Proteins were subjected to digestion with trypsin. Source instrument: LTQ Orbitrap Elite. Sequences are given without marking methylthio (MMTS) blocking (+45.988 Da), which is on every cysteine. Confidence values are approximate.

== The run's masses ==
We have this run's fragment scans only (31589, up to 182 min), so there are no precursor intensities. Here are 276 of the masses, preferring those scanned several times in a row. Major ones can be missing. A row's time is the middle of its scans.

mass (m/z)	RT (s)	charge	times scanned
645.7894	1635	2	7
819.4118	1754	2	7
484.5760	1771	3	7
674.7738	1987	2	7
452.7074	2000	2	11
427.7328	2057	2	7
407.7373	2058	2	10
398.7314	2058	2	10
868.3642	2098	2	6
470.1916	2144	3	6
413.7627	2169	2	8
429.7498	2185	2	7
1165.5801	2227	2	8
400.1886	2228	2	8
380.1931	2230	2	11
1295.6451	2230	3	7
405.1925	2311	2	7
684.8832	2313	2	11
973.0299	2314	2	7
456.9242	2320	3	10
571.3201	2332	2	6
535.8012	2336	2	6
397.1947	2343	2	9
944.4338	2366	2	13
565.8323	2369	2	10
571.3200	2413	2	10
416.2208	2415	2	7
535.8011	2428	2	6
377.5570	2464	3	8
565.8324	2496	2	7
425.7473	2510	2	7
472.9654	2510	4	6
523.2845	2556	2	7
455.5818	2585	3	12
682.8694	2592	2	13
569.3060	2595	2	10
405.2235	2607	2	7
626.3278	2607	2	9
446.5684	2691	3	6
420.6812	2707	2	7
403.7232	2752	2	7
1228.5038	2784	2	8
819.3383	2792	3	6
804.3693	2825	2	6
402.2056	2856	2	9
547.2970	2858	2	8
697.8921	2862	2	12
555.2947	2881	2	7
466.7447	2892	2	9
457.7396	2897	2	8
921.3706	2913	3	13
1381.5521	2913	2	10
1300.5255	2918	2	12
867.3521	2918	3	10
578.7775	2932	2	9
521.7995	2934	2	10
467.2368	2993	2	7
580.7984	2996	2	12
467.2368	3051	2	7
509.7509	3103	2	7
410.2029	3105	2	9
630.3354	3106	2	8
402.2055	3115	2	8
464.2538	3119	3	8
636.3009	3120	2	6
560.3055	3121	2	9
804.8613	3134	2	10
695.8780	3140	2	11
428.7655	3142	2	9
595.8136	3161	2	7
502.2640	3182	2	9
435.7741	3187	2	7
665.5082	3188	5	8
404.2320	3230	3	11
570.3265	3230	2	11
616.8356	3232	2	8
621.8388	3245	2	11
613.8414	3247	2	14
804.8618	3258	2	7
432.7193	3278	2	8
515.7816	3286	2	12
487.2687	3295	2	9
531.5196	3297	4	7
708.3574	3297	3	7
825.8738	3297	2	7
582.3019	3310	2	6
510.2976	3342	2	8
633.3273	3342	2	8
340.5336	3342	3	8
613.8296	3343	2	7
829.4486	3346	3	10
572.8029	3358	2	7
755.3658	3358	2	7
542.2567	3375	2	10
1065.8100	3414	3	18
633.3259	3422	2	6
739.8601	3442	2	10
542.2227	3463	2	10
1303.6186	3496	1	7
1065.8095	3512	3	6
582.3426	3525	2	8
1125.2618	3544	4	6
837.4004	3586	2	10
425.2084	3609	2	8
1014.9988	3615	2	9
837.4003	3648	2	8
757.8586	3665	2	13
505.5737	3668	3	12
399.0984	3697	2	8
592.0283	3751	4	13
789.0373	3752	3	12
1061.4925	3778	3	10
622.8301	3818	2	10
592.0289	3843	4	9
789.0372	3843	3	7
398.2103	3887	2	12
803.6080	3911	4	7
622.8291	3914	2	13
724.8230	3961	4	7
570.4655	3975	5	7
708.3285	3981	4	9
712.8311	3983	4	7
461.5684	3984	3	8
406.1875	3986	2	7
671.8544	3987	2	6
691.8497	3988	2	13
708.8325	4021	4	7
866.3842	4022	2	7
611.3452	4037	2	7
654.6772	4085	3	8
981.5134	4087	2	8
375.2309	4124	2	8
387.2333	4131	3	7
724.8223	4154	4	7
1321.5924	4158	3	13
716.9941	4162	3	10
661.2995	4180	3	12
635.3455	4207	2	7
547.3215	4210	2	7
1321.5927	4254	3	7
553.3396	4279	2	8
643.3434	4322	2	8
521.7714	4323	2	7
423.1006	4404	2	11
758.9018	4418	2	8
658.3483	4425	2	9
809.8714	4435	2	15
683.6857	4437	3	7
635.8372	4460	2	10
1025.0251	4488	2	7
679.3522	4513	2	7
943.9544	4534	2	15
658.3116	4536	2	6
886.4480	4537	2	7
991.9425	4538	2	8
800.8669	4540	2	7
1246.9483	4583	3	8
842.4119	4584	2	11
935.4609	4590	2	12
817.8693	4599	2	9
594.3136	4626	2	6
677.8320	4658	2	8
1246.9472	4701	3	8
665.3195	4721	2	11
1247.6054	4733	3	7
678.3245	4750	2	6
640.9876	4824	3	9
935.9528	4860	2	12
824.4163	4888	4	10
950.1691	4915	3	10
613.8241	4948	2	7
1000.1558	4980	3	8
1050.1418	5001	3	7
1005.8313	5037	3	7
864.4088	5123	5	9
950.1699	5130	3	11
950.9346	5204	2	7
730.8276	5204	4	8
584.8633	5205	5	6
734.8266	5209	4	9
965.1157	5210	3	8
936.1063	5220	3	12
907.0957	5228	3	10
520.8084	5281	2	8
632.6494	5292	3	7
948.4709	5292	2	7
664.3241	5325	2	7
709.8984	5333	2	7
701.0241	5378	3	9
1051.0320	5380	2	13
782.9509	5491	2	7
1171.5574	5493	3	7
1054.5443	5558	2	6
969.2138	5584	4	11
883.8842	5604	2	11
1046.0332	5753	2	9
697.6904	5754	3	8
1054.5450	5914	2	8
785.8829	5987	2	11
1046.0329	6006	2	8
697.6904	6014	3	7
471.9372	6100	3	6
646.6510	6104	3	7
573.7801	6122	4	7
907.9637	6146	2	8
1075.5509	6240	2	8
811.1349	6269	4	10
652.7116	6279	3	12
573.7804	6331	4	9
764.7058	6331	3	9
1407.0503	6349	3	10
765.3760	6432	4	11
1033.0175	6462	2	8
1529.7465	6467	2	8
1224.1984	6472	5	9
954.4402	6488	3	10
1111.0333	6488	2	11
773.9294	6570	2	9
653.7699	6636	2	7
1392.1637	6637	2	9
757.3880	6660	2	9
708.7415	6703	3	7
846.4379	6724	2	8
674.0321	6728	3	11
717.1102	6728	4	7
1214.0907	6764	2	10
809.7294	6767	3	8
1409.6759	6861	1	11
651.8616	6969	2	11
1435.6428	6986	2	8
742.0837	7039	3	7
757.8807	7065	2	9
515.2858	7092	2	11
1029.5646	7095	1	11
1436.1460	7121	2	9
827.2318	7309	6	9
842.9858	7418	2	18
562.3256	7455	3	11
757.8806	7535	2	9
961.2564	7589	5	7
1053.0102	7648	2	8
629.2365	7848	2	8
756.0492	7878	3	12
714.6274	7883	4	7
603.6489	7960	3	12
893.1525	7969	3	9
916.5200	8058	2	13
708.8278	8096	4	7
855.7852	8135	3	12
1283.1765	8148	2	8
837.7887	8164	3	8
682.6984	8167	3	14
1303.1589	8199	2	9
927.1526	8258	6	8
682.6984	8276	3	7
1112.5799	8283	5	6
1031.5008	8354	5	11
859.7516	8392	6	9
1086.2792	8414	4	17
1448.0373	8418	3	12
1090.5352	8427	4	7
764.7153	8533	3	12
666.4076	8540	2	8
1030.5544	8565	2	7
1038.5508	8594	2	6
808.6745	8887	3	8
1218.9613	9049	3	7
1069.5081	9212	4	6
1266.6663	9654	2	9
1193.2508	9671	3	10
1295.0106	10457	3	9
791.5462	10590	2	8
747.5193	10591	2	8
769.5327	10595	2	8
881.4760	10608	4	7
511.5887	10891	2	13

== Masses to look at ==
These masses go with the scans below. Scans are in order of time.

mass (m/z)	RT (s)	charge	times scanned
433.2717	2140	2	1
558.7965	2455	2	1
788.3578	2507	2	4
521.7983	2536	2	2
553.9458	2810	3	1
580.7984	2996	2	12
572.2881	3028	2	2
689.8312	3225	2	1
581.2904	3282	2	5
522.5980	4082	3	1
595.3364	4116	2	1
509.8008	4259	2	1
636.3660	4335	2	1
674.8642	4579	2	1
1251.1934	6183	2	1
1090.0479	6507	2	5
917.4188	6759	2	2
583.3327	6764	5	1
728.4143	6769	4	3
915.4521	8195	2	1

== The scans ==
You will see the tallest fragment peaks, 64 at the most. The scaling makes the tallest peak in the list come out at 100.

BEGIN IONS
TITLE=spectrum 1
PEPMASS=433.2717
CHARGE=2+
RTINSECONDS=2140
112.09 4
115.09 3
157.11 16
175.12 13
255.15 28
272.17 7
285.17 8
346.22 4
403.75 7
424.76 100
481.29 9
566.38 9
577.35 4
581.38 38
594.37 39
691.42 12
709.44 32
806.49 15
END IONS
Fragment ions: 175.12 = y1 +R; 272.17 = y2 +P; 581.38 = y5 +PVL; 709.44 = y6 +Q; 285.17 = b2 +RQ; 481.29 = b4 +PV; 594.37 = b5 +L; 691.42 = b6 +P; 346.22 = b6(2+); 157.11 = y1-H2O; 255.15 = y2-NH3; 577.35 = b5-NH3; 566.38 = a5; 424.76 = precursor-NH3(2+); 112.09 = immonium R-NH3
Putative peptide: RQPVLPR
Conf.: 0.99

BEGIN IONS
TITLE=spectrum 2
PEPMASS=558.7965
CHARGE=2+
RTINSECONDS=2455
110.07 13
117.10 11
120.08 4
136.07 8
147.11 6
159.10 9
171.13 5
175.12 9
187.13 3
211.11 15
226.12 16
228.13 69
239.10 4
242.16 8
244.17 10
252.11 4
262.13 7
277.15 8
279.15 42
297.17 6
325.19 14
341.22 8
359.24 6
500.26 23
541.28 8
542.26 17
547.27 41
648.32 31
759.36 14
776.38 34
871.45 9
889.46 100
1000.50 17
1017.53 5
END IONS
Fragment ions: 147.11 = y1 +K; 547.27 = y5; 648.32 = y6 +T; 776.38 = y7 +Q; 889.46 = y8 +I; 1017.53 = y9 +Q; 228.13 = b2 +VQ; 341.22 = b3 +I; 759.36 = y7-NH3; 871.45 = y8-H2O; 1000.50 = y9-NH3; 500.26 = y9-H2O(2+); 211.11 = b2-NH3
Putative peptide: VQIQTPSTDK
Conf.: 0.99

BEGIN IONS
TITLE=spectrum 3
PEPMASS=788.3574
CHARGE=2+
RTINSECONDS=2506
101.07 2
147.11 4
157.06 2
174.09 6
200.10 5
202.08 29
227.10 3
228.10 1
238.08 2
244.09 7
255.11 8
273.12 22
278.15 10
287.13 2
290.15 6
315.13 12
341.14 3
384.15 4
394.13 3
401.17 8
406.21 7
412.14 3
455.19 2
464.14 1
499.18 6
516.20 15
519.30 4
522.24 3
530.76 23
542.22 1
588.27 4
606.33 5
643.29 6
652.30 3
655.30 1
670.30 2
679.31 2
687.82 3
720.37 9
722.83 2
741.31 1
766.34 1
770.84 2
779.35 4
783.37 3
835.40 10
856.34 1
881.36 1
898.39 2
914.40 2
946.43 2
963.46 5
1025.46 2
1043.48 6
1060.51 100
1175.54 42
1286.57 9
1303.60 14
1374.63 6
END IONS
Fragment ions: 147.11 = y1 +K; 278.15 = y2 +M; 406.21 = y3 +Q; 519.30 = y4 +L; 606.33 = y5 +S; 720.37 = y6 +N; 835.40 = y7 +D; 963.46 = y8 +Q; 1060.51 = y9 +P; 530.76 = y9(2+); 1175.54 = y10 +D; 588.27 = y10(2+); 1303.60 = y11 +Q; 652.30 = y11(2+); 1374.63 = y12 +A; 687.82 = y12(2+); 202.08 = b2 +NS; 273.12 = b3 +A; 401.17 = b4 +Q; 516.20 = b5 +D; 741.31 = b7 +PQ; 856.34 = b8 +D; 946.43 = y8-NH3; 1043.48 = y9-NH3; 522.24 = y9-NH3(2+); 1286.57 = y11-NH3; 643.29 = y11-H2O(2+); 679.31 = y12-NH3(2+); 722.83 = y13-NH3(2+); 255.11 = b3-H2O; 384.15 = b4-NH3; 499.18 = b5-NH3; 174.09 = a2; 779.35 = precursor-H2O(2+); 200.10 = internal AQ; 244.09 = internal QD; 287.13 = internal SAQ; 315.13 = internal AQD; 455.19 = internal PQDN; 542.22 = internal PQDNS; 655.30 = internal PQDNSL; 101.07 = immonium Q
Putative peptide: NSAQDPQDNSLQMK
Conf.: 0.99

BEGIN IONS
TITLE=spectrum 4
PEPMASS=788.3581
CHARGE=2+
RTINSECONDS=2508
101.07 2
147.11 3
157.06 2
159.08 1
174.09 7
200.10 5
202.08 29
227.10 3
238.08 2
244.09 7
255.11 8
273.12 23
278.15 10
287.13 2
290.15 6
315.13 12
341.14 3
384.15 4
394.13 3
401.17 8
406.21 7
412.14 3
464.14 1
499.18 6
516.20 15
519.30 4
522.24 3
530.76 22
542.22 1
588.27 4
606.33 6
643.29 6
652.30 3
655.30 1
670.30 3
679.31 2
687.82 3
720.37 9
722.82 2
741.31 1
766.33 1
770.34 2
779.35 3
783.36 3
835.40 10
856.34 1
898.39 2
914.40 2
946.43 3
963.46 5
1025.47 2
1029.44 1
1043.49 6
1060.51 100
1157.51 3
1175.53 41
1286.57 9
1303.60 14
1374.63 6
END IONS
Same precursor as scan 3 and at about the same time. Shared peaks include that scan's y9, y9(2+), y10, y10(2+), y11, y11(2+), y12 and y12(2+).
Fragment ions: 147.11 = y1 +K; 278.15 = y2 +M; 406.21 = y3 +Q; 519.30 = y4 +L; 606.33 = y5 +S; 720.37 = y6 +N; 835.40 = y7 +D; 963.46 = y8 +Q; 1060.51 = y9 +P; 530.76 = y9(2+); 1175.53 = y10 +D; 588.27 = y10(2+); 1303.60 = y11 +Q; 652.30 = y11(2+); 1374.63 = y12 +A; 687.82 = y12(2+); 202.08 = b2 +NS; 273.12 = b3 +A; 401.17 = b4 +Q; 516.20 = b5 +D; 741.31 = b7 +PQ; 856.34 = b8 +D; 946.43 = y8-NH3; 1043.49 = y9-NH3; 522.24 = y9-NH3(2+); 1286.57 = y11-NH3; 643.29 = y11-H2O(2+); 679.31 = y12-NH3(2+); 722.82 = y13-NH3(2+); 255.11 = b3-H2O; 384.15 = b4-NH3; 499.18 = b5-NH3; 174.09 = a2; 779.35 = precursor-H2O(2+); 159.08 = internal SA; 200.10 = internal AQ; 244.09 = internal QD; 287.13 = internal SAQ; 315.13 = internal AQD; 341.14 = internal QDP; 542.22 = internal PQDNS; 655.30 = internal PQDNSL; 101.07 = immonium Q
Putative peptide: NSAQDPQDNSLQMK
Conf.: 0.99

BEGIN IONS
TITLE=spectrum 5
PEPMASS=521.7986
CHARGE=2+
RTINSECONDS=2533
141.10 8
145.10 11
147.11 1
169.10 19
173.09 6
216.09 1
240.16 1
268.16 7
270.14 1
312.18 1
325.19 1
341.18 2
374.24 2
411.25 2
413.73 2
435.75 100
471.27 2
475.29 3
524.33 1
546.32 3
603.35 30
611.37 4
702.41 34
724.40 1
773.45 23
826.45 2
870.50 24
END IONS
Fragment ions: 147.11 = y1 +K; 374.24 = y4 +GGL; 475.29 = y5 +T; 546.32 = y6 +A; 603.35 = y7 +G; 702.41 = y8 +V; 773.45 = y9 +A; 870.50 = y10 +P; 435.75 = y10(2+); 471.27 = y11(2+) +A; 173.09 = b2 +TA; 270.14 = b3 +P; 341.18 = b4 +A; 145.10 = a2; 141.10 = internal AP-CO; 169.10 = internal AP; 268.16 = internal PAV; 325.19 = internal PAVG
Putative peptide: TAPAVGATGGLK
Conf.: 0.99

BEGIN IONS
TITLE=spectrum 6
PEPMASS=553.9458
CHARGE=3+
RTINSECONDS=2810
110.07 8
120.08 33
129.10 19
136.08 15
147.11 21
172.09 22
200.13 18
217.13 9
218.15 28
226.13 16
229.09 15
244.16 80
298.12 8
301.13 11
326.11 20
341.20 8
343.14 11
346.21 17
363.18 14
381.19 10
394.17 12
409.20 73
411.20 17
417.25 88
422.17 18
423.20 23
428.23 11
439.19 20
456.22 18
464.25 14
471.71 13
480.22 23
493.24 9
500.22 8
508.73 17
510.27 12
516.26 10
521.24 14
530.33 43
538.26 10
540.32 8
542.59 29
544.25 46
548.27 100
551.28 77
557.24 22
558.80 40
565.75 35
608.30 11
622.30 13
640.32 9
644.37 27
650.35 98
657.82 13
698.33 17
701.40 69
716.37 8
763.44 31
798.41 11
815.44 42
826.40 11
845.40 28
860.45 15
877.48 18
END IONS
Fragment ions: 147.11 = y1 +K; 218.15 = y2 +A; 346.21 = y3 +Q; 417.25 = y4 +A; 530.33 = y5 +I; 644.37 = y6 +N; 701.40 = y7 +G; 815.44 = y8 +N; 510.27 = y10(2+) +GF; 558.80 = y11(2+) +P; 640.32 = y12(2+) +Y; 381.19 = b3 +DKH; 544.25 = b4 +Y; 698.33 = b6 +PG; 845.40 = b7 +F; 423.20 = b7(2+); 480.22 = b8(2+) +N; 508.73 = b9(2+) +G; 565.75 = b10(2+) +N; 622.30 = b11(2+) +I; 657.82 = b12(2+) +A; 129.10 = y1-H2O; 798.41 = y8-NH3; 363.18 = b3-H2O; 471.71 = b8-NH3(2+); 500.22 = b9-NH3(2+); 557.24 = b10-NH3(2+); 516.26 = a4; 548.27 = precursor-NH3(3+); 301.13 = internal HY; 110.07 = immonium H; 120.08 = immonium F; 136.08 = immonium Y
Putative peptide: DKHYPGFNGNIAQAK
Conf.: 0.99
Looks chimeric with: GGNNLVSGYPK [z=2] - 229.09 = b3; 343.14 = b4; 456.22 = b5; 464.25 = y4; 551.28 = y5; 650.35 = y6; 763.44 = y7; 877.48 = y8

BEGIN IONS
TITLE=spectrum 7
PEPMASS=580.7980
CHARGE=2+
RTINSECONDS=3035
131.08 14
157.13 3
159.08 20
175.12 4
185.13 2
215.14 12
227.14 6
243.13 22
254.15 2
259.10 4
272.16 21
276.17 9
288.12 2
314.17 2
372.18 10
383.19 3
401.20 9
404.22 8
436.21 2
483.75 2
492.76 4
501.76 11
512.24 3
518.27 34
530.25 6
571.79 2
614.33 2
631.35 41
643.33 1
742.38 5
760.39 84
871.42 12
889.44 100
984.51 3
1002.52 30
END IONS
Fragment ions: 175.12 = y1 +R; 276.17 = y2 +T; 404.22 = y3 +Q; 518.27 = y4 +N; 631.35 = y5 +L; 760.39 = y6 +E; 889.44 = y7 +E; 1002.52 = y8 +L; 501.76 = y8(2+); 159.08 = b2 +SA; 272.16 = b3 +L; 401.20 = b4 +E; 530.25 = b5 +E; 643.33 = b6 +L; 614.33 = y5-NH3; 742.38 = y6-H2O; 871.42 = y7-H2O; 436.21 = y7-H2O(2+); 984.51 = y8-H2O; 492.76 = y8-H2O(2+); 254.15 = b3-H2O; 383.19 = b4-H2O; 512.24 = b5-H2O; 131.08 = a2; 571.79 = precursor-H2O(2+); 157.13 = internal AL-CO; 185.13 = internal AL; 215.14 = internal LE-CO; 243.13 = internal LE; 314.17 = internal ALE; 372.18 = internal LEE
Putative peptide: SALEELNQTR
Conf.: 0.99

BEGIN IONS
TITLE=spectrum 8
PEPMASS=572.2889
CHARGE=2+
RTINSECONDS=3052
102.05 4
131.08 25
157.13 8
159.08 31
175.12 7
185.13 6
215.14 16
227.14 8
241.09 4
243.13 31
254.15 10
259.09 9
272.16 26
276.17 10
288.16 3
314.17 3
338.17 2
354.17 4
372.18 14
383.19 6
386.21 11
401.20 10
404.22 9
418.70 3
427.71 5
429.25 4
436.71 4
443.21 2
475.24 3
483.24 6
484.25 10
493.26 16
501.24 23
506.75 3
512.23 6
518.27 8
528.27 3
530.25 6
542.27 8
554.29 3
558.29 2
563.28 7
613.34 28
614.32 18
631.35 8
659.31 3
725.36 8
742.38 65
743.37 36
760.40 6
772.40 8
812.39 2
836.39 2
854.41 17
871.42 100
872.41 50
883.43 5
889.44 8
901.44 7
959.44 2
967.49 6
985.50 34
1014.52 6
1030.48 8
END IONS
Fragment ions: 175.12 = y1 +R; 276.17 = y2 +T; 404.22 = y3 +Q; 501.24 = y4 +N(-17.03); 614.32 = y5 +L; 743.37 = y6 +E; 872.41 = y7 +E; 436.71 = y7(2+); 985.50 = y8 +L; 493.26 = y8(2+); 159.08 = b2 +SA; 272.16 = b3 +L; 401.20 = b4 +E; 530.25 = b5 +E; 386.21 = y3-H2O; 483.24 = y4-H2O; 725.36 = y6-H2O; 854.41 = y7-H2O; 427.71 = y7-H2O(2+); 967.49 = y8-H2O; 484.25 = y8-H2O(2+); 254.15 = b3-H2O; 383.19 = b4-H2O; 512.23 = b5-H2O; 131.08 = a2; 563.28 = precursor-H2O(2+); 157.13 = internal AL-CO; 185.13 = internal AL; 215.14 = internal LE-CO; 243.13 = internal LE; 259.09 = internal EE; 314.17 = internal ALE; 354.17 = internal LEE-H2O; 372.18 = internal LEE; 102.05 = immonium E
Putative peptide: SALEELN(-17.03)QTR
Conf.: 0.35

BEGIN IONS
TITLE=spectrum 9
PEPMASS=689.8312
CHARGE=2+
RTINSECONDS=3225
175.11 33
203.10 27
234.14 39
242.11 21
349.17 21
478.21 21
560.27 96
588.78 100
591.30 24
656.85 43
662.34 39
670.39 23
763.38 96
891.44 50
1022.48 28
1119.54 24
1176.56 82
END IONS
Fragment ions: 234.14 = y2 +SK; 349.17 = y3 +D; 478.21 = y4 +E; 591.30 = y5 +L; 662.34 = y6 +A; 763.38 = y7 +T; 891.44 = y8 +Q; 1022.48 = y9 +M; 1119.54 = y10 +P; 560.27 = y10(2+); 1176.56 = y11 +G; 588.78 = y11(2+); 203.10 = b2 +TT; 242.11 = b3-H2O; 175.11 = a2
Putative peptide: TTGPMQTALEDSK
Conf.: 0.99

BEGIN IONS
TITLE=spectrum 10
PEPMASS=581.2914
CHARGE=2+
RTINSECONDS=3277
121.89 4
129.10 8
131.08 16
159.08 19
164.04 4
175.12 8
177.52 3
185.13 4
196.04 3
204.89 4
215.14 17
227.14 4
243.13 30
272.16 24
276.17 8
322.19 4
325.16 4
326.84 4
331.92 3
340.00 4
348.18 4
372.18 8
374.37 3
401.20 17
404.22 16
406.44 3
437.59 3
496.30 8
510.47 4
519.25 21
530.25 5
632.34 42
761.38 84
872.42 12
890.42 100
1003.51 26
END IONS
Against scan 7, this peptide measures about 0.99 Da heavier. Shared peaks include scan 7's b2, b3, b4, b5, y1, y2 and y3. Shifted by that mass: scan 7's y4 to 519.25, y5 to 632.34, y6 to 761.38, y7 to 890.42, y8 to 1003.51.
Fragment ions: 175.12 = y1 +R; 276.17 = y2 +T; 404.22 = y3 +Q; 519.25 = y4 +N(+0.98); 632.34 = y5 +L; 761.38 = y6 +E; 890.42 = y7 +E; 1003.51 = y8 +L; 159.08 = b2 +SA; 272.16 = b3 +L; 401.20 = b4 +E; 530.25 = b5 +E; 872.42 = y7-H2O; 131.08 = a2; 185.13 = internal AL; 215.14 = internal LE-CO; 243.13 = internal LE; 372.18 = internal LEE
Putative peptide: SALEELN(+0.98)QTR
Conf.: 0.95

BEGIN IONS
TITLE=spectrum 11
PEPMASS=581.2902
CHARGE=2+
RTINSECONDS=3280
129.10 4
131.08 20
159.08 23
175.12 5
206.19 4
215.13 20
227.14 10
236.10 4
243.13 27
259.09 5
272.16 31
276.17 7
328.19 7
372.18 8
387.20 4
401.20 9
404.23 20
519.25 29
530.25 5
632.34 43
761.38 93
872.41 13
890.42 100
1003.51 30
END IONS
Same precursor as scan 10 and at about the same time. The peaks in common include that scan's y1, y2, y3, y4, y5, y6, y7 and y8.
Fragment ions: 175.12 = y1 +R; 276.17 = y2 +T; 404.23 = y3 +Q; 519.25 = y4 +N(+0.98); 632.34 = y5 +L; 761.38 = y6 +E; 890.42 = y7 +E; 1003.51 = y8 +L; 159.08 = b2 +SA; 272.16 = b3 +L; 401.20 = b4 +E; 530.25 = b5 +E; 387.20 = y3-NH3; 872.41 = y7-H2O; 131.08 = a2; 243.13 = internal LE; 259.09 = internal EE; 372.18 = internal LEE
Putative peptide: SALEELN(+0.98)QTR
Conf.: 0.98

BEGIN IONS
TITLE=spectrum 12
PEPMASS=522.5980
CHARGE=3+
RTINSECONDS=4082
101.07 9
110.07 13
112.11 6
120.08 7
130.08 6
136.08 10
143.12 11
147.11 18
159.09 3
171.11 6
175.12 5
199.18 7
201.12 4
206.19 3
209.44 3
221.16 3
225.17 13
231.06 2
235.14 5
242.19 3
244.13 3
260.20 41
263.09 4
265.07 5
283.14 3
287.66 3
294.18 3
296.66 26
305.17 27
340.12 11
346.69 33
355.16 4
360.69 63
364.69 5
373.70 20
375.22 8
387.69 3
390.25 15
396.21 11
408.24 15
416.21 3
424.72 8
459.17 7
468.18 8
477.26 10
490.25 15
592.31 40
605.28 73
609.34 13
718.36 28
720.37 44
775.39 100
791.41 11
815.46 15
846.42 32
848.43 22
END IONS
Fragment ions: 147.11 = y1 +K; 260.20 = y2 +I; 375.22 = y3 +D; 490.25 = y4 +D; 605.28 = y5 +D; 718.36 = y6 +L; 775.39 = y7 +G; 846.42 = y8 +A; 390.25 = b3 +(+26.02)-IIH; 592.31 = b5 +SD; 296.66 = b5(2+); 720.37 = b6 +Q; 360.69 = b6(2+); 791.41 = b7 +A; 396.21 = b7(2+); 848.43 = b8 +G; 424.72 = b8(2+); 242.19 = y2-H2O; 287.66 = b5-H2O(2+); 387.69 = b7-NH3(2+); 416.21 = b8-NH3(2+); 112.11 = a1; 143.12 = internal GL-CO; 171.11 = internal GL; 231.06 = internal DD; 340.12 = internal HSD; 459.17 = internal LDDD; 468.18 = internal HSDQ; 101.07 = immonium Q; 110.07 = immonium H
Putative peptide: (+26.02)-IIHSDQAGLDDDIK
Conf.: 0.85

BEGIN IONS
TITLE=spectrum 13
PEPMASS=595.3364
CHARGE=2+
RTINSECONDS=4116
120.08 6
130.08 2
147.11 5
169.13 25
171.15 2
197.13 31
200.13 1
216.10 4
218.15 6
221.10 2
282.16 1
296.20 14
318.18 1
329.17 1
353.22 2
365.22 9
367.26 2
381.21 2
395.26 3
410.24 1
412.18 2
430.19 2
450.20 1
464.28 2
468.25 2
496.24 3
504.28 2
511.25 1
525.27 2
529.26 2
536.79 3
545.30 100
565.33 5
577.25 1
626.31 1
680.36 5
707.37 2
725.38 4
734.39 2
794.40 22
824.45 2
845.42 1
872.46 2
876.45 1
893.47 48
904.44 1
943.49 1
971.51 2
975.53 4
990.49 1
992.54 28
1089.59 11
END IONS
Fragment ions: 147.11 = y1 +K; 794.40 = y6; 893.47 = y7 +V; 992.54 = y8 +V; 1089.59 = y9 +P; 545.30 = y9(2+); 197.13 = b2 +VP; 296.20 = b3 +V; 395.26 = b4 +V; 876.45 = y7-NH3; 536.79 = y9-NH3(2+); 169.13 = a2
Putative peptide: VPVVVCKDRK as its M+1 isotope
Conf.: 0.99

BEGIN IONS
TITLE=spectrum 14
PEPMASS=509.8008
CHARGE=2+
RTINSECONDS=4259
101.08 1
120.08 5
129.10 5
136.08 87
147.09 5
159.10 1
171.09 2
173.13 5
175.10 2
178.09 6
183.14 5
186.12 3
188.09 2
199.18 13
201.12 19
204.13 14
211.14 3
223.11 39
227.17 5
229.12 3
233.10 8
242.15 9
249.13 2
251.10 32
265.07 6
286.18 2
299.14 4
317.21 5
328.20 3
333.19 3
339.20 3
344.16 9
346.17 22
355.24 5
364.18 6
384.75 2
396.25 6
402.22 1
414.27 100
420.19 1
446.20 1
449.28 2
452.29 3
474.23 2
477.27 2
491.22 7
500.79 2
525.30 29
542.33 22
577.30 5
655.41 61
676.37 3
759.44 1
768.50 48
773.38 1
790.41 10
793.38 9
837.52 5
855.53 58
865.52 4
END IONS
Fragment ions: 204.13 = y2 +GK; 414.27 = y4 +PL; 542.33 = y5 +Q; 655.41 = y6 +I; 768.50 = y7 +I; 384.75 = y7(2+); 855.53 = y8 +S; 251.10 = b2 +YS; 477.27 = b4 +II; 186.12 = y2-H2O; 525.30 = y5-NH3; 837.52 = y8-H2O; 346.17 = b3-H2O; 223.11 = a2; 449.28 = a4; 500.79 = precursor-H2O(2+); 173.13 = internal SI-CO; 201.12 = internal SI; 211.14 = internal PL; 227.17 = internal II; 339.20 = internal IQP; 355.24 = internal IIQ; 452.29 = internal IIQP; 136.08 = immonium Y
Putative peptide: YSIIQPLGK
Conf.: 0.99

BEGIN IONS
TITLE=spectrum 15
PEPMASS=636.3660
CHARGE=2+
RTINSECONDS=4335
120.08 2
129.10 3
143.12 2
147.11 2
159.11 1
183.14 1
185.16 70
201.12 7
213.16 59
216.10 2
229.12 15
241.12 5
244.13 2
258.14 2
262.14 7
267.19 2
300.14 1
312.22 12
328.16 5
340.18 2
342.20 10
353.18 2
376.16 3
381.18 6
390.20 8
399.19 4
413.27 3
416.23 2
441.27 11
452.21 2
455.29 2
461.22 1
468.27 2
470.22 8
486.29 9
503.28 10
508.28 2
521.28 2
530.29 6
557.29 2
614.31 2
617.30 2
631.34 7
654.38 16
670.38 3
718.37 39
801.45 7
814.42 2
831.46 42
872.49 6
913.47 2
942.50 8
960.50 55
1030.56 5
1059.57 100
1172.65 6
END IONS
Fragment ions: 147.11 = y1 +K; 262.14 = y2 +D; 390.20 = y3 +Q; 503.28 = y4 +L; 631.34 = y5 +Q; 718.37 = y6 +S; 831.46 = y7 +L; 416.23 = y7(2+); 960.50 = y8 +E; 1059.57 = y9 +V; 530.29 = y9(2+); 1172.65 = y10 +I; 213.16 = b2 +VI; 312.22 = b3 +V; 441.27 = b4 +E; 129.10 = y1-H2O; 244.13 = y2-H2O; 614.31 = y5-NH3; 814.42 = y7-NH3; 942.50 = y8-H2O; 521.28 = y9-H2O(2+); 185.16 = a2; 413.27 = a4; 201.12 = internal LS; 216.10 = internal SQ; 229.12 = internal VE; 342.20 = internal IVE; 455.29 = internal IVEL
Putative peptide: VIVELSQLQDK
Conf.: 0.99

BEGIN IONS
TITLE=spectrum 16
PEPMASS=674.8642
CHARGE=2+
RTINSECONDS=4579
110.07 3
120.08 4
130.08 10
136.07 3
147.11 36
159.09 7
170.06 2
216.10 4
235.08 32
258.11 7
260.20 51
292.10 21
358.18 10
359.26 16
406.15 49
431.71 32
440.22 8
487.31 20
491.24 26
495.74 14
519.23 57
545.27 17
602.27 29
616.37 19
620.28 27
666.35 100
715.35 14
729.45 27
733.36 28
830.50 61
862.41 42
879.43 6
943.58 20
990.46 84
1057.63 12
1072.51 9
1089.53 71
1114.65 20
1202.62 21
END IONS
Fragment ions: 147.11 = y1 +K; 260.20 = y2 +I; 359.26 = y3 +V; 616.37 = y5 +EQ; 729.45 = y6 +L; 830.50 = y7 +T; 943.58 = y8 +L; 1057.63 = y9 +N; 1114.65 = y10 +G; 235.08 = b2 +HN(-17.03); 292.10 = b3 +G; 406.15 = b4 +N; 519.23 = b5 +L; 620.28 = b6 +T; 733.36 = b7 +L; 862.41 = b8 +E; 431.71 = b8(2+); 990.46 = b9 +Q; 495.74 = b9(2+); 1089.53 = b10 +V; 545.27 = b10(2+); 1202.62 = b11 +I; 602.27 = b6-H2O; 715.35 = b7-H2O; 358.18 = b7-H2O(2+); 1072.51 = b10-NH3; 491.24 = a5; 666.35 = precursor-NH3(2+); 258.11 = internal EQ; 110.07 = immonium H
Putative peptide: HN(-17.03)GNLTLEQVIK
Conf.: 0.75

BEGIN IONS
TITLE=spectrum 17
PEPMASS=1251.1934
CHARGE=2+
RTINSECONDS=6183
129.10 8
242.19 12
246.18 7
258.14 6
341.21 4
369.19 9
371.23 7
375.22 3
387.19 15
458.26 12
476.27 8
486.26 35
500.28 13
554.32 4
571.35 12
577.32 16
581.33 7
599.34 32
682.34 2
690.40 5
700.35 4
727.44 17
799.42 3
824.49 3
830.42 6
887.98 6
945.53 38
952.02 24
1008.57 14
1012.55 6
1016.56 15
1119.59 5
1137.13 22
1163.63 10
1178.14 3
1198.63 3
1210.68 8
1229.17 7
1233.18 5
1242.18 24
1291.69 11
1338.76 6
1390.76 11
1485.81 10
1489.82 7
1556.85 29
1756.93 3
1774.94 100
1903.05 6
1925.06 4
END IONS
Fragment ions: 246.18 = y2 +VK; 375.22 = y3 +E; 476.27 = y4 +T; 577.32 = y5 +T; 690.40 = y6 +I; 945.53 = y9 +PSA; 1016.56 = y10 +A; 1163.63 = y11 +F; 1291.69 = y12 +Q; 1390.76 = y13 +V; 1489.82 = y14 +V; 1774.94 = y17 +PGM; 887.98 = y17(2+); 1903.05 = y18 +K; 952.02 = y18(2+); 1008.57 = y19(2+) +L; 1137.13 = y22(2+) +TGV; 387.19 = b4; 486.26 = b5 +V; 599.34 = b6 +L; 727.44 = b7 +K; 824.49 = b8 +P; 1012.55 = b10 +GM; 1210.68 = b12 +VV; 1485.81 = b14 +QF; 1556.85 = b15 +A; 1925.06 = b19; 1178.14 = b23(2+); 129.10 = y1-H2O; 458.26 = y4-H2O; 1756.93 = y17-H2O; 581.33 = b6-H2O; 1119.59 = b22-H2O(2+); 571.35 = a6; 1242.18 = precursor-H2O(2+); 242.19 = internal LK; 258.14 = internal TGV; 371.23 = internal TGVL
Putative peptide: VETGVLKPGMVVQFAPSAITTEVK
Conf.: 0.99

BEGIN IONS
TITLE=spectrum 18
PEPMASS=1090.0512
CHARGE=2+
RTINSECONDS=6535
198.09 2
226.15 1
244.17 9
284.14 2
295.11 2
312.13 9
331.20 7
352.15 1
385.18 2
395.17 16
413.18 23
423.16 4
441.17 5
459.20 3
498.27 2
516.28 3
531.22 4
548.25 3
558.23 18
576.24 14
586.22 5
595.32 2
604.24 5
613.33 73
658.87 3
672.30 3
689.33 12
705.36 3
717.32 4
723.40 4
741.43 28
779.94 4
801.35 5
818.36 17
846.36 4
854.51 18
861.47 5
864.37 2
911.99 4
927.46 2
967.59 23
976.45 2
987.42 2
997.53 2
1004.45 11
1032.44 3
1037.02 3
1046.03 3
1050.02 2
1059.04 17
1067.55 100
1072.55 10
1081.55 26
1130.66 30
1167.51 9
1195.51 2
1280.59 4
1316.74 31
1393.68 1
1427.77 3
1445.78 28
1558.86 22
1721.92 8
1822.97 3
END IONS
Fragment ions: 244.17 = y2 +PK; 331.20 = y3 +S; 516.28 = y5 +GQ; 613.33 = y6 +P; 741.43 = y7 +K; 226.15 = y2-H2O; 498.27 = y5-H2O; 595.32 = y6-H2O; 1081.55 = precursor-NH3(2+)
Putative peptide: N(+0.98)QKNYLAWYQQKPGQSPK
Conf.: 0.45
Also possible: NQKN(+0.98)YLAWYQQKPGQSPK, probability 0.15; NQ(+0.98)KNYLAWYQQKPGQSPK, probability 0.05

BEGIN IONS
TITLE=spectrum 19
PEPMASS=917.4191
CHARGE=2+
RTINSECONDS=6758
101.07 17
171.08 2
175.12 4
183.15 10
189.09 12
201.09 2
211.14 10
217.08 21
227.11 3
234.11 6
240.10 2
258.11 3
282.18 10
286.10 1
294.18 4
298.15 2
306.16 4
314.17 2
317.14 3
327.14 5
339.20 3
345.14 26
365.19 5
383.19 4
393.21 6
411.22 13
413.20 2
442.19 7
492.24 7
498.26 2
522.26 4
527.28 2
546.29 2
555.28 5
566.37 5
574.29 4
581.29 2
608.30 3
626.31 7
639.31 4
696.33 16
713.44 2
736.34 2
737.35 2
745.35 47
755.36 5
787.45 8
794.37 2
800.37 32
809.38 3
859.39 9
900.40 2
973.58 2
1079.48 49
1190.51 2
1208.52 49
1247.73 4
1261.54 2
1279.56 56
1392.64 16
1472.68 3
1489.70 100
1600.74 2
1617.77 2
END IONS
Fragment ions: 175.12 = y1 +R; 306.16 = y2 +M; 492.24 = y3 +W; 639.31 = y4 +F; 696.33 = y5 +G; 859.39 = y6 +Y; 1079.48 = y8 +YG; 1208.52 = y9 +E; 1279.56 = y10 +A; 1392.64 = y11 +L; 1489.70 = y12 +P; 745.35 = y12(2+); 809.38 = y13(2+) +Q; 217.08 = b2 +SE; 345.14 = b3 +Q; 442.19 = b4 +P; 555.28 = b5 +L; 626.31 = b6 +A; 755.36 = b7 +E; 1190.51 = y9-H2O; 1261.54 = y10-H2O; 736.34 = y12-H2O(2+); 1600.74 = y13-NH3; 800.37 = y13-H2O(2+); 608.30 = b6-H2O; 737.35 = b7-H2O; 900.40 = b8-H2O; 189.09 = a2; 317.14 = a3; 527.28 = a5; 183.15 = internal PL-CO; 201.09 = internal AE; 211.14 = internal PL; 240.10 = internal EQ-H2O; 258.11 = internal EQ; 282.18 = internal PLA; 314.17 = internal LAE; 339.20 = internal QPL; 411.22 = internal PLAE; 574.29 = internal PLAEY; 101.07 = immonium Q
Putative peptide: SEQPLAEYGYGFWMR
Conf.: 0.99

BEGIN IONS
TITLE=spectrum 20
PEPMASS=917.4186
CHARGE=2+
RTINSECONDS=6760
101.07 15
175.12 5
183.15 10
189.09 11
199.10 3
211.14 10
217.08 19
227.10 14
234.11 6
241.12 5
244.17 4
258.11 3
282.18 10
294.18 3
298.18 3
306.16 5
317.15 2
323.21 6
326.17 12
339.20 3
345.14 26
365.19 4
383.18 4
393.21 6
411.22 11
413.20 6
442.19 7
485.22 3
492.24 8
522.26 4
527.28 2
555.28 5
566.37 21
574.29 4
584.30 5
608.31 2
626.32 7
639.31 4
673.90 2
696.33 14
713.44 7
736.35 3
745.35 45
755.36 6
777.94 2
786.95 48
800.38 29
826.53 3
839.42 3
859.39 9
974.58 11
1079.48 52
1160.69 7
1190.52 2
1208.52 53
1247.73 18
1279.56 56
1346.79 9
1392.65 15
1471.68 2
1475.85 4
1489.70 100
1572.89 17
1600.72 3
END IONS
The same precursor as scan 19 and at about the same time. The peaks in common include that scan's y5, y6, y8, y9, y10, y11, y12 and y12(2+).
Fragment ions: 175.12 = y1 +R; 306.16 = y2 +M; 492.24 = y3 +W; 639.31 = y4 +F; 696.33 = y5 +G; 859.39 = y6 +Y; 1079.48 = y8 +YG; 1208.52 = y9 +E; 1279.56 = y10 +A; 1392.65 = y11 +L; 1489.70 = y12 +P; 745.35 = y12(2+); 217.08 = b2 +SE; 345.14 = b3 +Q; 442.19 = b4 +P; 555.28 = b5 +L; 626.32 = b6 +A; 755.36 = b7 +E; 1190.52 = y9-H2O; 1471.68 = y12-H2O; 736.35 = y12-H2O(2+); 1600.72 = y13-NH3; 800.38 = y13-H2O(2+); 608.31 = b6-H2O; 189.09 = a2; 317.15 = a3; 527.28 = a5; 183.15 = internal PL-CO; 211.14 = internal PL; 258.11 = internal EQ; 282.18 = internal PLA; 339.20 = internal QPL; 411.22 = internal PLAE; 574.29 = internal PLAEY; 101.07 = immonium Q
Putative peptide: SEQPLAEYGYGFWMR
Conf.: 0.99

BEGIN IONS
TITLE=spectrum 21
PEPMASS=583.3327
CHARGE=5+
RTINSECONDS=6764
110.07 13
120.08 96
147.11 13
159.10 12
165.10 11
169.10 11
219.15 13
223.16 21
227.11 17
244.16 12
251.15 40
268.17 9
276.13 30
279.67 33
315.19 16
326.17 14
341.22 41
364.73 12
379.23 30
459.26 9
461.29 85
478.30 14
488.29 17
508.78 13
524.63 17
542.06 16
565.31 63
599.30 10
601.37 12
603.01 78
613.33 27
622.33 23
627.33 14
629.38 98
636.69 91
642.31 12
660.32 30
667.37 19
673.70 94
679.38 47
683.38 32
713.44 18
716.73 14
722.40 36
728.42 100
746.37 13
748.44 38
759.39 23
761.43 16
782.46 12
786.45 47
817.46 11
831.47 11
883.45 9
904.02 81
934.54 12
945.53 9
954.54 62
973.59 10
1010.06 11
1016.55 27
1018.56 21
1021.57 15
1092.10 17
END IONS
Fragment ions: 147.11 = y1 +K; 683.38 = y6; 782.46 = y7 +V; 1016.55 = y9 +SF; 508.78 = y9(2+); 904.02 = y16(2+); 603.01 = y16(3+); 954.54 = y17(2+) +T; 636.69 = y17(3+); 1018.56 = y18(2+) +Q; 679.38 = y18(3+); 1092.10 = y19(2+) +F; 761.43 = y20(3+) +V; 817.46 = y22(3+) +PA; 251.15 = b2 +HI; 461.29 = b4 +PL; 279.67 = b5(2+) +P; 629.38 = b6 +A; 315.19 = b6(2+); 364.73 = b7(2+) +V; 945.53 = y17-H2O(2+); 1010.06 = y18-NH3(2+); 223.16 = a2; 169.10 = internal PA; 268.17 = internal PAV; 276.13 = internal FQ; 326.17 = internal PDI; 379.23 = internal PLPA; 478.30 = internal PLPAV; 110.07 = immonium H; 120.08 = immonium F
Putative peptide: HIPLPAVFQTPIRPDIVSFVHTNIAK as its M+2 isotope
Conf.: 0.90

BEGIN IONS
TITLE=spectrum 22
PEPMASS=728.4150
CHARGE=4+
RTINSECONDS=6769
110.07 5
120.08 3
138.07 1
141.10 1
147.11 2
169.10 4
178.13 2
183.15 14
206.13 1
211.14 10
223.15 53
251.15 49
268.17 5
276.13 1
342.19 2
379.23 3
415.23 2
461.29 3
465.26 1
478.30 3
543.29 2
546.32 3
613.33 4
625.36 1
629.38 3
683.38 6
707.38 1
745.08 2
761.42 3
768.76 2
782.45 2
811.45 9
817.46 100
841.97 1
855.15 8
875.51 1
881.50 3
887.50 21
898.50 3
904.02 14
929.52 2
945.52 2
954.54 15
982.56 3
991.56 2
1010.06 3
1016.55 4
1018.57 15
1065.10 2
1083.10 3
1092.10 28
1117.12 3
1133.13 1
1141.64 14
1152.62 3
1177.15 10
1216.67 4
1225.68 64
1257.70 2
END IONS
Fragment ions: 147.11 = y1 +K; 546.32 = y5; 683.38 = y6 +H; 342.19 = y6(2+); 782.45 = y7 +V; 929.52 = y8 +F; 465.26 = y8(2+); 1016.55 = y9 +S; 904.02 = y16(2+); 954.54 = y17(2+) +T; 1018.57 = y18(2+) +Q; 1092.10 = y19(2+) +F; 1141.64 = y20(2+) +V; 761.42 = y20(3+); 1177.15 = y21(2+) +A; 1225.68 = y22(2+) +P; 817.46 = y22(3+); 855.15 = y23(3+) +L; 887.50 = y24(3+) +P; 251.15 = b2 +HI; 461.29 = b4 +PL; 629.38 = b6 +PA; 875.51 = b8 +VF; 841.97 = b15(2+); 991.56 = b18(2+) +IVS; 1065.10 = b19(2+) +F; 1010.06 = y18-NH3(2+); 1083.10 = y19-H2O(2+); 1133.13 = y20-NH3(2+); 1216.67 = y22-H2O(2+); 982.56 = b18-H2O(2+); 223.15 = a2; 141.10 = internal PA-CO; 169.10 = internal PA; 183.15 = internal IP-CO; 211.14 = internal IP; 268.17 = internal PAV; 276.13 = internal FQ; 379.23 = internal PLPA; 415.23 = internal PAVF; 478.30 = internal PLPAV; 543.29 = internal PAVFQ; 110.07 = immonium H; 120.08 = immonium F
Putative peptide: HIPLPAVFQTPIRPDIVSFVHTNIAK
Conf.: 0.99

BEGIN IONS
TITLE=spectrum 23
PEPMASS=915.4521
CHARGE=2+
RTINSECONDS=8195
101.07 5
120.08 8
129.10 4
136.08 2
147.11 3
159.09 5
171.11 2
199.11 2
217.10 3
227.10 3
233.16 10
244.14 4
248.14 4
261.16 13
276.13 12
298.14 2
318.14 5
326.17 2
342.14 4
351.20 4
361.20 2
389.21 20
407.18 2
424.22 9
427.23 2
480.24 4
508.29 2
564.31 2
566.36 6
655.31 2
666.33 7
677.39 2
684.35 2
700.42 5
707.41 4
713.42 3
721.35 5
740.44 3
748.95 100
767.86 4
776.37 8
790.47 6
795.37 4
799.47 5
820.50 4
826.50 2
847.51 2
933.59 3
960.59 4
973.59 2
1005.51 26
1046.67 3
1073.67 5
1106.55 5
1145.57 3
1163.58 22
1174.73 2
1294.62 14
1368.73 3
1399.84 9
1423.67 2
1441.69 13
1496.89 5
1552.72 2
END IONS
Fragment ions: 147.11 = y1 +K; 351.20 = y3 +GF; 480.24 = y4 +E; 666.33 = y5 +W; 795.37 = y6 +E; 1005.51 = y8 +PL; 1106.55 = y9 +T; 1163.58 = y10 +G; 1294.62 = y11 +M; 1441.69 = y12 +F; 261.16 = b2 +IF; 389.21 = b3 +Q; 1145.57 = y10-H2O; 1423.67 = y12-H2O; 1552.72 = y13-NH3; 776.37 = y13-H2O(2+); 233.16 = a2; 199.11 = internal TP; 248.14 = internal FQ-CO; 276.13 = internal FQ; 655.31 = internal PLEWE; 101.07 = immonium Q; 120.08 = immonium F; 159.09 = immonium W
Putative peptide: IFQFMGTPLEWEGFK
Conf.: 0.99

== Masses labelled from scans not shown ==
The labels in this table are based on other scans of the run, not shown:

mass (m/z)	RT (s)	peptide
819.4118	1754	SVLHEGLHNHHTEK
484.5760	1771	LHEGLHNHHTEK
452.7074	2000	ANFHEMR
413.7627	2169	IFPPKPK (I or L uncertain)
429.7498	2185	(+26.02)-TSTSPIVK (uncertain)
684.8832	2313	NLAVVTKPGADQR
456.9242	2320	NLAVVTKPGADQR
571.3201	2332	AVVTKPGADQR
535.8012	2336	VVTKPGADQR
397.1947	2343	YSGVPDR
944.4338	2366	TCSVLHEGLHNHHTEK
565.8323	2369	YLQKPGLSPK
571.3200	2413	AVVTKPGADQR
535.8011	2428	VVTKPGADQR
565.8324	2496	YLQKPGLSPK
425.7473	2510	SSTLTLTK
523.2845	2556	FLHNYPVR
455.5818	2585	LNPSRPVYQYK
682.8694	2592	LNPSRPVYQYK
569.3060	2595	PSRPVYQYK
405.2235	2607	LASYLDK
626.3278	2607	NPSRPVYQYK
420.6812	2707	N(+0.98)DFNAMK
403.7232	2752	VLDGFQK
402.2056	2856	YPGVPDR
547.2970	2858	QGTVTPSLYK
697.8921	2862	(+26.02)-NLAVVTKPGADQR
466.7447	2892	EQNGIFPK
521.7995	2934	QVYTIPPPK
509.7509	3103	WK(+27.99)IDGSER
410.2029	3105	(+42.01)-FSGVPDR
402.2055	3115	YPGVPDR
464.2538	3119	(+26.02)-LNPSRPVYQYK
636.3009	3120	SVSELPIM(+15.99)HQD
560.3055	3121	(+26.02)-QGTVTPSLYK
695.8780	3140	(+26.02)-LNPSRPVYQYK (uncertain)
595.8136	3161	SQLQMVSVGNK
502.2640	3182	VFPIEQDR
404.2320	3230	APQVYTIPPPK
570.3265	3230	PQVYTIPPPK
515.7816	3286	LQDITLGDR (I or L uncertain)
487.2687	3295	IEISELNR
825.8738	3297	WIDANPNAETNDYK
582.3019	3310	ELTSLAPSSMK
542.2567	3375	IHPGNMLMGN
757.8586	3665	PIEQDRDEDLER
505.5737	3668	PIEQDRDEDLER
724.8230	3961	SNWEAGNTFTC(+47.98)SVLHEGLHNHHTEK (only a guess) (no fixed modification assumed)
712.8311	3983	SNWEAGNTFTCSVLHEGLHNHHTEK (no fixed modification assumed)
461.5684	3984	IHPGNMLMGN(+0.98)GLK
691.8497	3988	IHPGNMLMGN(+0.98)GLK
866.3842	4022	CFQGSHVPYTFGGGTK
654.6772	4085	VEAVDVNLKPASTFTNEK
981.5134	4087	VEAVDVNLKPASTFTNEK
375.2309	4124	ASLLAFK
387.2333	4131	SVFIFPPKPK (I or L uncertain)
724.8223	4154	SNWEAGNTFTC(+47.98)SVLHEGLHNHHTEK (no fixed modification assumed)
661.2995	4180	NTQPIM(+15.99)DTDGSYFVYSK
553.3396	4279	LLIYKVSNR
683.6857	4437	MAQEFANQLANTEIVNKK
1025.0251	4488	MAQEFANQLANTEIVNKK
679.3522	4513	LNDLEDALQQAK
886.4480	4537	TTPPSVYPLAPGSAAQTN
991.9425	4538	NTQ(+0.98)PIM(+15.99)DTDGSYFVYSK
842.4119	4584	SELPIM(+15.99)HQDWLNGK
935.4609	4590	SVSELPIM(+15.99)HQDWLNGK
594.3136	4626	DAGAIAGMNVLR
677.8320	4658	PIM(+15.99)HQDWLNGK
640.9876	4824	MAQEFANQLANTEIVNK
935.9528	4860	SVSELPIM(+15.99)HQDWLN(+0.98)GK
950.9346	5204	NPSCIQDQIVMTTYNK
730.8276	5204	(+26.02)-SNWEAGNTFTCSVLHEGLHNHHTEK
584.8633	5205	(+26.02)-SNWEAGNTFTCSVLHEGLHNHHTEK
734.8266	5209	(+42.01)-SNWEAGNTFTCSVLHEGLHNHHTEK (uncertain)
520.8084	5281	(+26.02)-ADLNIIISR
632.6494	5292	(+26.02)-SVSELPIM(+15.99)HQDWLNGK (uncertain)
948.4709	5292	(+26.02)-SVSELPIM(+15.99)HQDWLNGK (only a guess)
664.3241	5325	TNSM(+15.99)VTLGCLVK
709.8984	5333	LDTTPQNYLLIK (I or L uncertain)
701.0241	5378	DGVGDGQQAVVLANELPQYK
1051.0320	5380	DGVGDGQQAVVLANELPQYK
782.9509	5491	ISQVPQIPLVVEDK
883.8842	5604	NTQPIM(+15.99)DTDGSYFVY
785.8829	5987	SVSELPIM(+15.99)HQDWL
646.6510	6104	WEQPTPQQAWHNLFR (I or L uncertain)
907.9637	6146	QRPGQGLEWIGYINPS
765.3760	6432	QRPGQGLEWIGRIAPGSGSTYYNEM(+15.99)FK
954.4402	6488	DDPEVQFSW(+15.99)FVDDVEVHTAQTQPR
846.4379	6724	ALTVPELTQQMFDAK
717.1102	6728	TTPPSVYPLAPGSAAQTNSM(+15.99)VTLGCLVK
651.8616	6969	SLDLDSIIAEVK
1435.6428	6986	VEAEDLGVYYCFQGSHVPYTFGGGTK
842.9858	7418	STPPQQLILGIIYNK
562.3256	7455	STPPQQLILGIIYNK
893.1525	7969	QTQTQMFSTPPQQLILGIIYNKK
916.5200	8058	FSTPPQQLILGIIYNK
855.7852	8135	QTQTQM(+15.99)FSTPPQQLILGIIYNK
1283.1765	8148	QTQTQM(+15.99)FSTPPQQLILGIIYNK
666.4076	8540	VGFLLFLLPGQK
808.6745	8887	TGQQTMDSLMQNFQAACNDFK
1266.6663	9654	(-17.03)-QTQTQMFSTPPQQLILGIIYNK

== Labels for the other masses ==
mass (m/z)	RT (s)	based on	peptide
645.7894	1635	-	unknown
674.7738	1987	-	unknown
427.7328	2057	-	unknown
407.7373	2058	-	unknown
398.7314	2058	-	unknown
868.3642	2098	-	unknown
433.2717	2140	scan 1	RQPVLPR
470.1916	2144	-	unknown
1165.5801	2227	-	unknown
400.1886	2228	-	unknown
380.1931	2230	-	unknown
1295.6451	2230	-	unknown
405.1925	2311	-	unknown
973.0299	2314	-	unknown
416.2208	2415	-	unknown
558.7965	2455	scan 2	VQIQTPSTDK
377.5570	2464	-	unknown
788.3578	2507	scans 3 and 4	NSAQDPQDNSLQMK
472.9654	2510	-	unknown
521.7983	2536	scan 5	TAPAVGATGGLK
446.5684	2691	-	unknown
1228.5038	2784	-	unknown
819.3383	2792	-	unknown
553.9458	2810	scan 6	DKHYPGFNGNIAQAK
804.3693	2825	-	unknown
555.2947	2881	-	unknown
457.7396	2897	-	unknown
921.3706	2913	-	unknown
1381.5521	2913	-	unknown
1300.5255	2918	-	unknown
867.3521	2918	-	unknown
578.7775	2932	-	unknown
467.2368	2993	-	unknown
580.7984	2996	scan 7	SALEELNQTR
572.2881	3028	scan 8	SALEELN(-17.03)QTR (only a guess)
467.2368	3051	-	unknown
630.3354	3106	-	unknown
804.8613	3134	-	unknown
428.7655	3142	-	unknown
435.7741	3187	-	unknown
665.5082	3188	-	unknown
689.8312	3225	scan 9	TTGPMQTALEDSK
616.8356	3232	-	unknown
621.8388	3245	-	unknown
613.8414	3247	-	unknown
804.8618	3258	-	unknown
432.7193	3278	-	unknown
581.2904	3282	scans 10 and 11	SALEELN(+0.98)QTR
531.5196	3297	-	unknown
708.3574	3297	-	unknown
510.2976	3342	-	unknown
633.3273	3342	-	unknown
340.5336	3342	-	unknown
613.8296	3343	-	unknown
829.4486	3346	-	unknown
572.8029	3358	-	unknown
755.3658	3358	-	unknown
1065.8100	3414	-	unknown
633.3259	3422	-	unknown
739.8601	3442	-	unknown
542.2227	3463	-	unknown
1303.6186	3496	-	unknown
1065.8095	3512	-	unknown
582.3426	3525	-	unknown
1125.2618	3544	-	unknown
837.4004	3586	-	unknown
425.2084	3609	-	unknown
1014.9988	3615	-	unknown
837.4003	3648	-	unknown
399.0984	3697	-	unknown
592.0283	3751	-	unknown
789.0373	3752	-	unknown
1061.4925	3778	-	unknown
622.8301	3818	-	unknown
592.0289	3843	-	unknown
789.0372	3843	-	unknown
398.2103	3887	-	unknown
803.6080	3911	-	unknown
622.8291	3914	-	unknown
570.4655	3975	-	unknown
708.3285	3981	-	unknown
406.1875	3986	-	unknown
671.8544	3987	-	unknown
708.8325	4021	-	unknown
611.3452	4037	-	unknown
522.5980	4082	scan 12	(+26.02)-IIHSDQAGLDDDIK
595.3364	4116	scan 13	VPVVVCKDRK as its M+1 isotope
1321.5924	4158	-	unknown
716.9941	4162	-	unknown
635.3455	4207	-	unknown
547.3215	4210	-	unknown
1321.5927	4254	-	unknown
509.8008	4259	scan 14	YSIIQPLGK
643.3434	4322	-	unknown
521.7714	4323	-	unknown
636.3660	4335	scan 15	VIVELSQLQDK
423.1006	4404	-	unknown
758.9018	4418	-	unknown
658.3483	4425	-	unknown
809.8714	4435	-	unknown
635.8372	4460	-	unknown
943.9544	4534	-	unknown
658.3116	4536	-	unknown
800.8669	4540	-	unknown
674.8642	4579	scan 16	HN(-17.03)GNLTLEQVIK (uncertain)
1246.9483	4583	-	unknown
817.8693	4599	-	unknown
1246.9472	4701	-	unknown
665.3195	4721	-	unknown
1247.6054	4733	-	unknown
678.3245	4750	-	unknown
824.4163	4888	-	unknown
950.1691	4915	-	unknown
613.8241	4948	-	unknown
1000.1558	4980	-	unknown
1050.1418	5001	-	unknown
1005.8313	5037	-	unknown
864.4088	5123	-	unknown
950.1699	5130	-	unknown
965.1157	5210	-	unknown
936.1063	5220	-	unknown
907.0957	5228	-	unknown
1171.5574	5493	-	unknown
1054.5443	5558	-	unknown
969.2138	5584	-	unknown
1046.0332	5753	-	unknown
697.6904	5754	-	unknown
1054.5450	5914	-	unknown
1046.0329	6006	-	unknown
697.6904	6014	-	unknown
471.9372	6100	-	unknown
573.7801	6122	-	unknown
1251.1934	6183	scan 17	VETGVLKPGMVVQFAPSAITTEVK
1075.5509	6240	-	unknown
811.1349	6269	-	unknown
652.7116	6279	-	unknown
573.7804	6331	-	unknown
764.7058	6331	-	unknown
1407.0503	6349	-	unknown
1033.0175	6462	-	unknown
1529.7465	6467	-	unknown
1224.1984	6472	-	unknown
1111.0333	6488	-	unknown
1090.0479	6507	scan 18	N(+0.98)QKNYLAWYQQKPGQSPK (only a guess)
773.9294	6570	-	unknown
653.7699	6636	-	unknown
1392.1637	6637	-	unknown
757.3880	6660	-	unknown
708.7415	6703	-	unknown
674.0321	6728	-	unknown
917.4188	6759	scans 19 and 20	SEQPLAEYGYGFWMR
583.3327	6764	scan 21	HIPLPAVFQTPIRPDIVSFVHTNIAK as its M+2 isotope
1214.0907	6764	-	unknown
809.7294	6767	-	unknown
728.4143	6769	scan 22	HIPLPAVFQTPIRPDIVSFVHTNIAK
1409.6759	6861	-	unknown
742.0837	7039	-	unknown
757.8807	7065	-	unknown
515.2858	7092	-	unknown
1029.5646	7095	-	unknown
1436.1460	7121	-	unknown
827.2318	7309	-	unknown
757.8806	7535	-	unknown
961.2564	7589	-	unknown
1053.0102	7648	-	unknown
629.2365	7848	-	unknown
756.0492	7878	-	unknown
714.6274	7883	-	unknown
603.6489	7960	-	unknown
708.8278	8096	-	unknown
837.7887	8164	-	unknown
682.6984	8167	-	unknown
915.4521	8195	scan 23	IFQFMGTPLEWEGFK
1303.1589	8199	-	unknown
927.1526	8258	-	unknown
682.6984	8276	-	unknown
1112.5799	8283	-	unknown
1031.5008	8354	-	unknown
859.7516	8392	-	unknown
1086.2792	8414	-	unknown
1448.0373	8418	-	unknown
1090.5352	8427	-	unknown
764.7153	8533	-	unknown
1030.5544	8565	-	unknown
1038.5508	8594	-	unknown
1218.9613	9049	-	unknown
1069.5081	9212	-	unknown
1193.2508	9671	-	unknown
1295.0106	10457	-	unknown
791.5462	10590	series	likely a PEG-type polymer or detergent, in a series 44.026 Da apart in neutral mass
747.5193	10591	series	likely a PEG-type polymer or detergent, in a series 44.026 Da apart in neutral mass
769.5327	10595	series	likely a PEG-type polymer or detergent, in a series 44.026 Da apart in neutral mass
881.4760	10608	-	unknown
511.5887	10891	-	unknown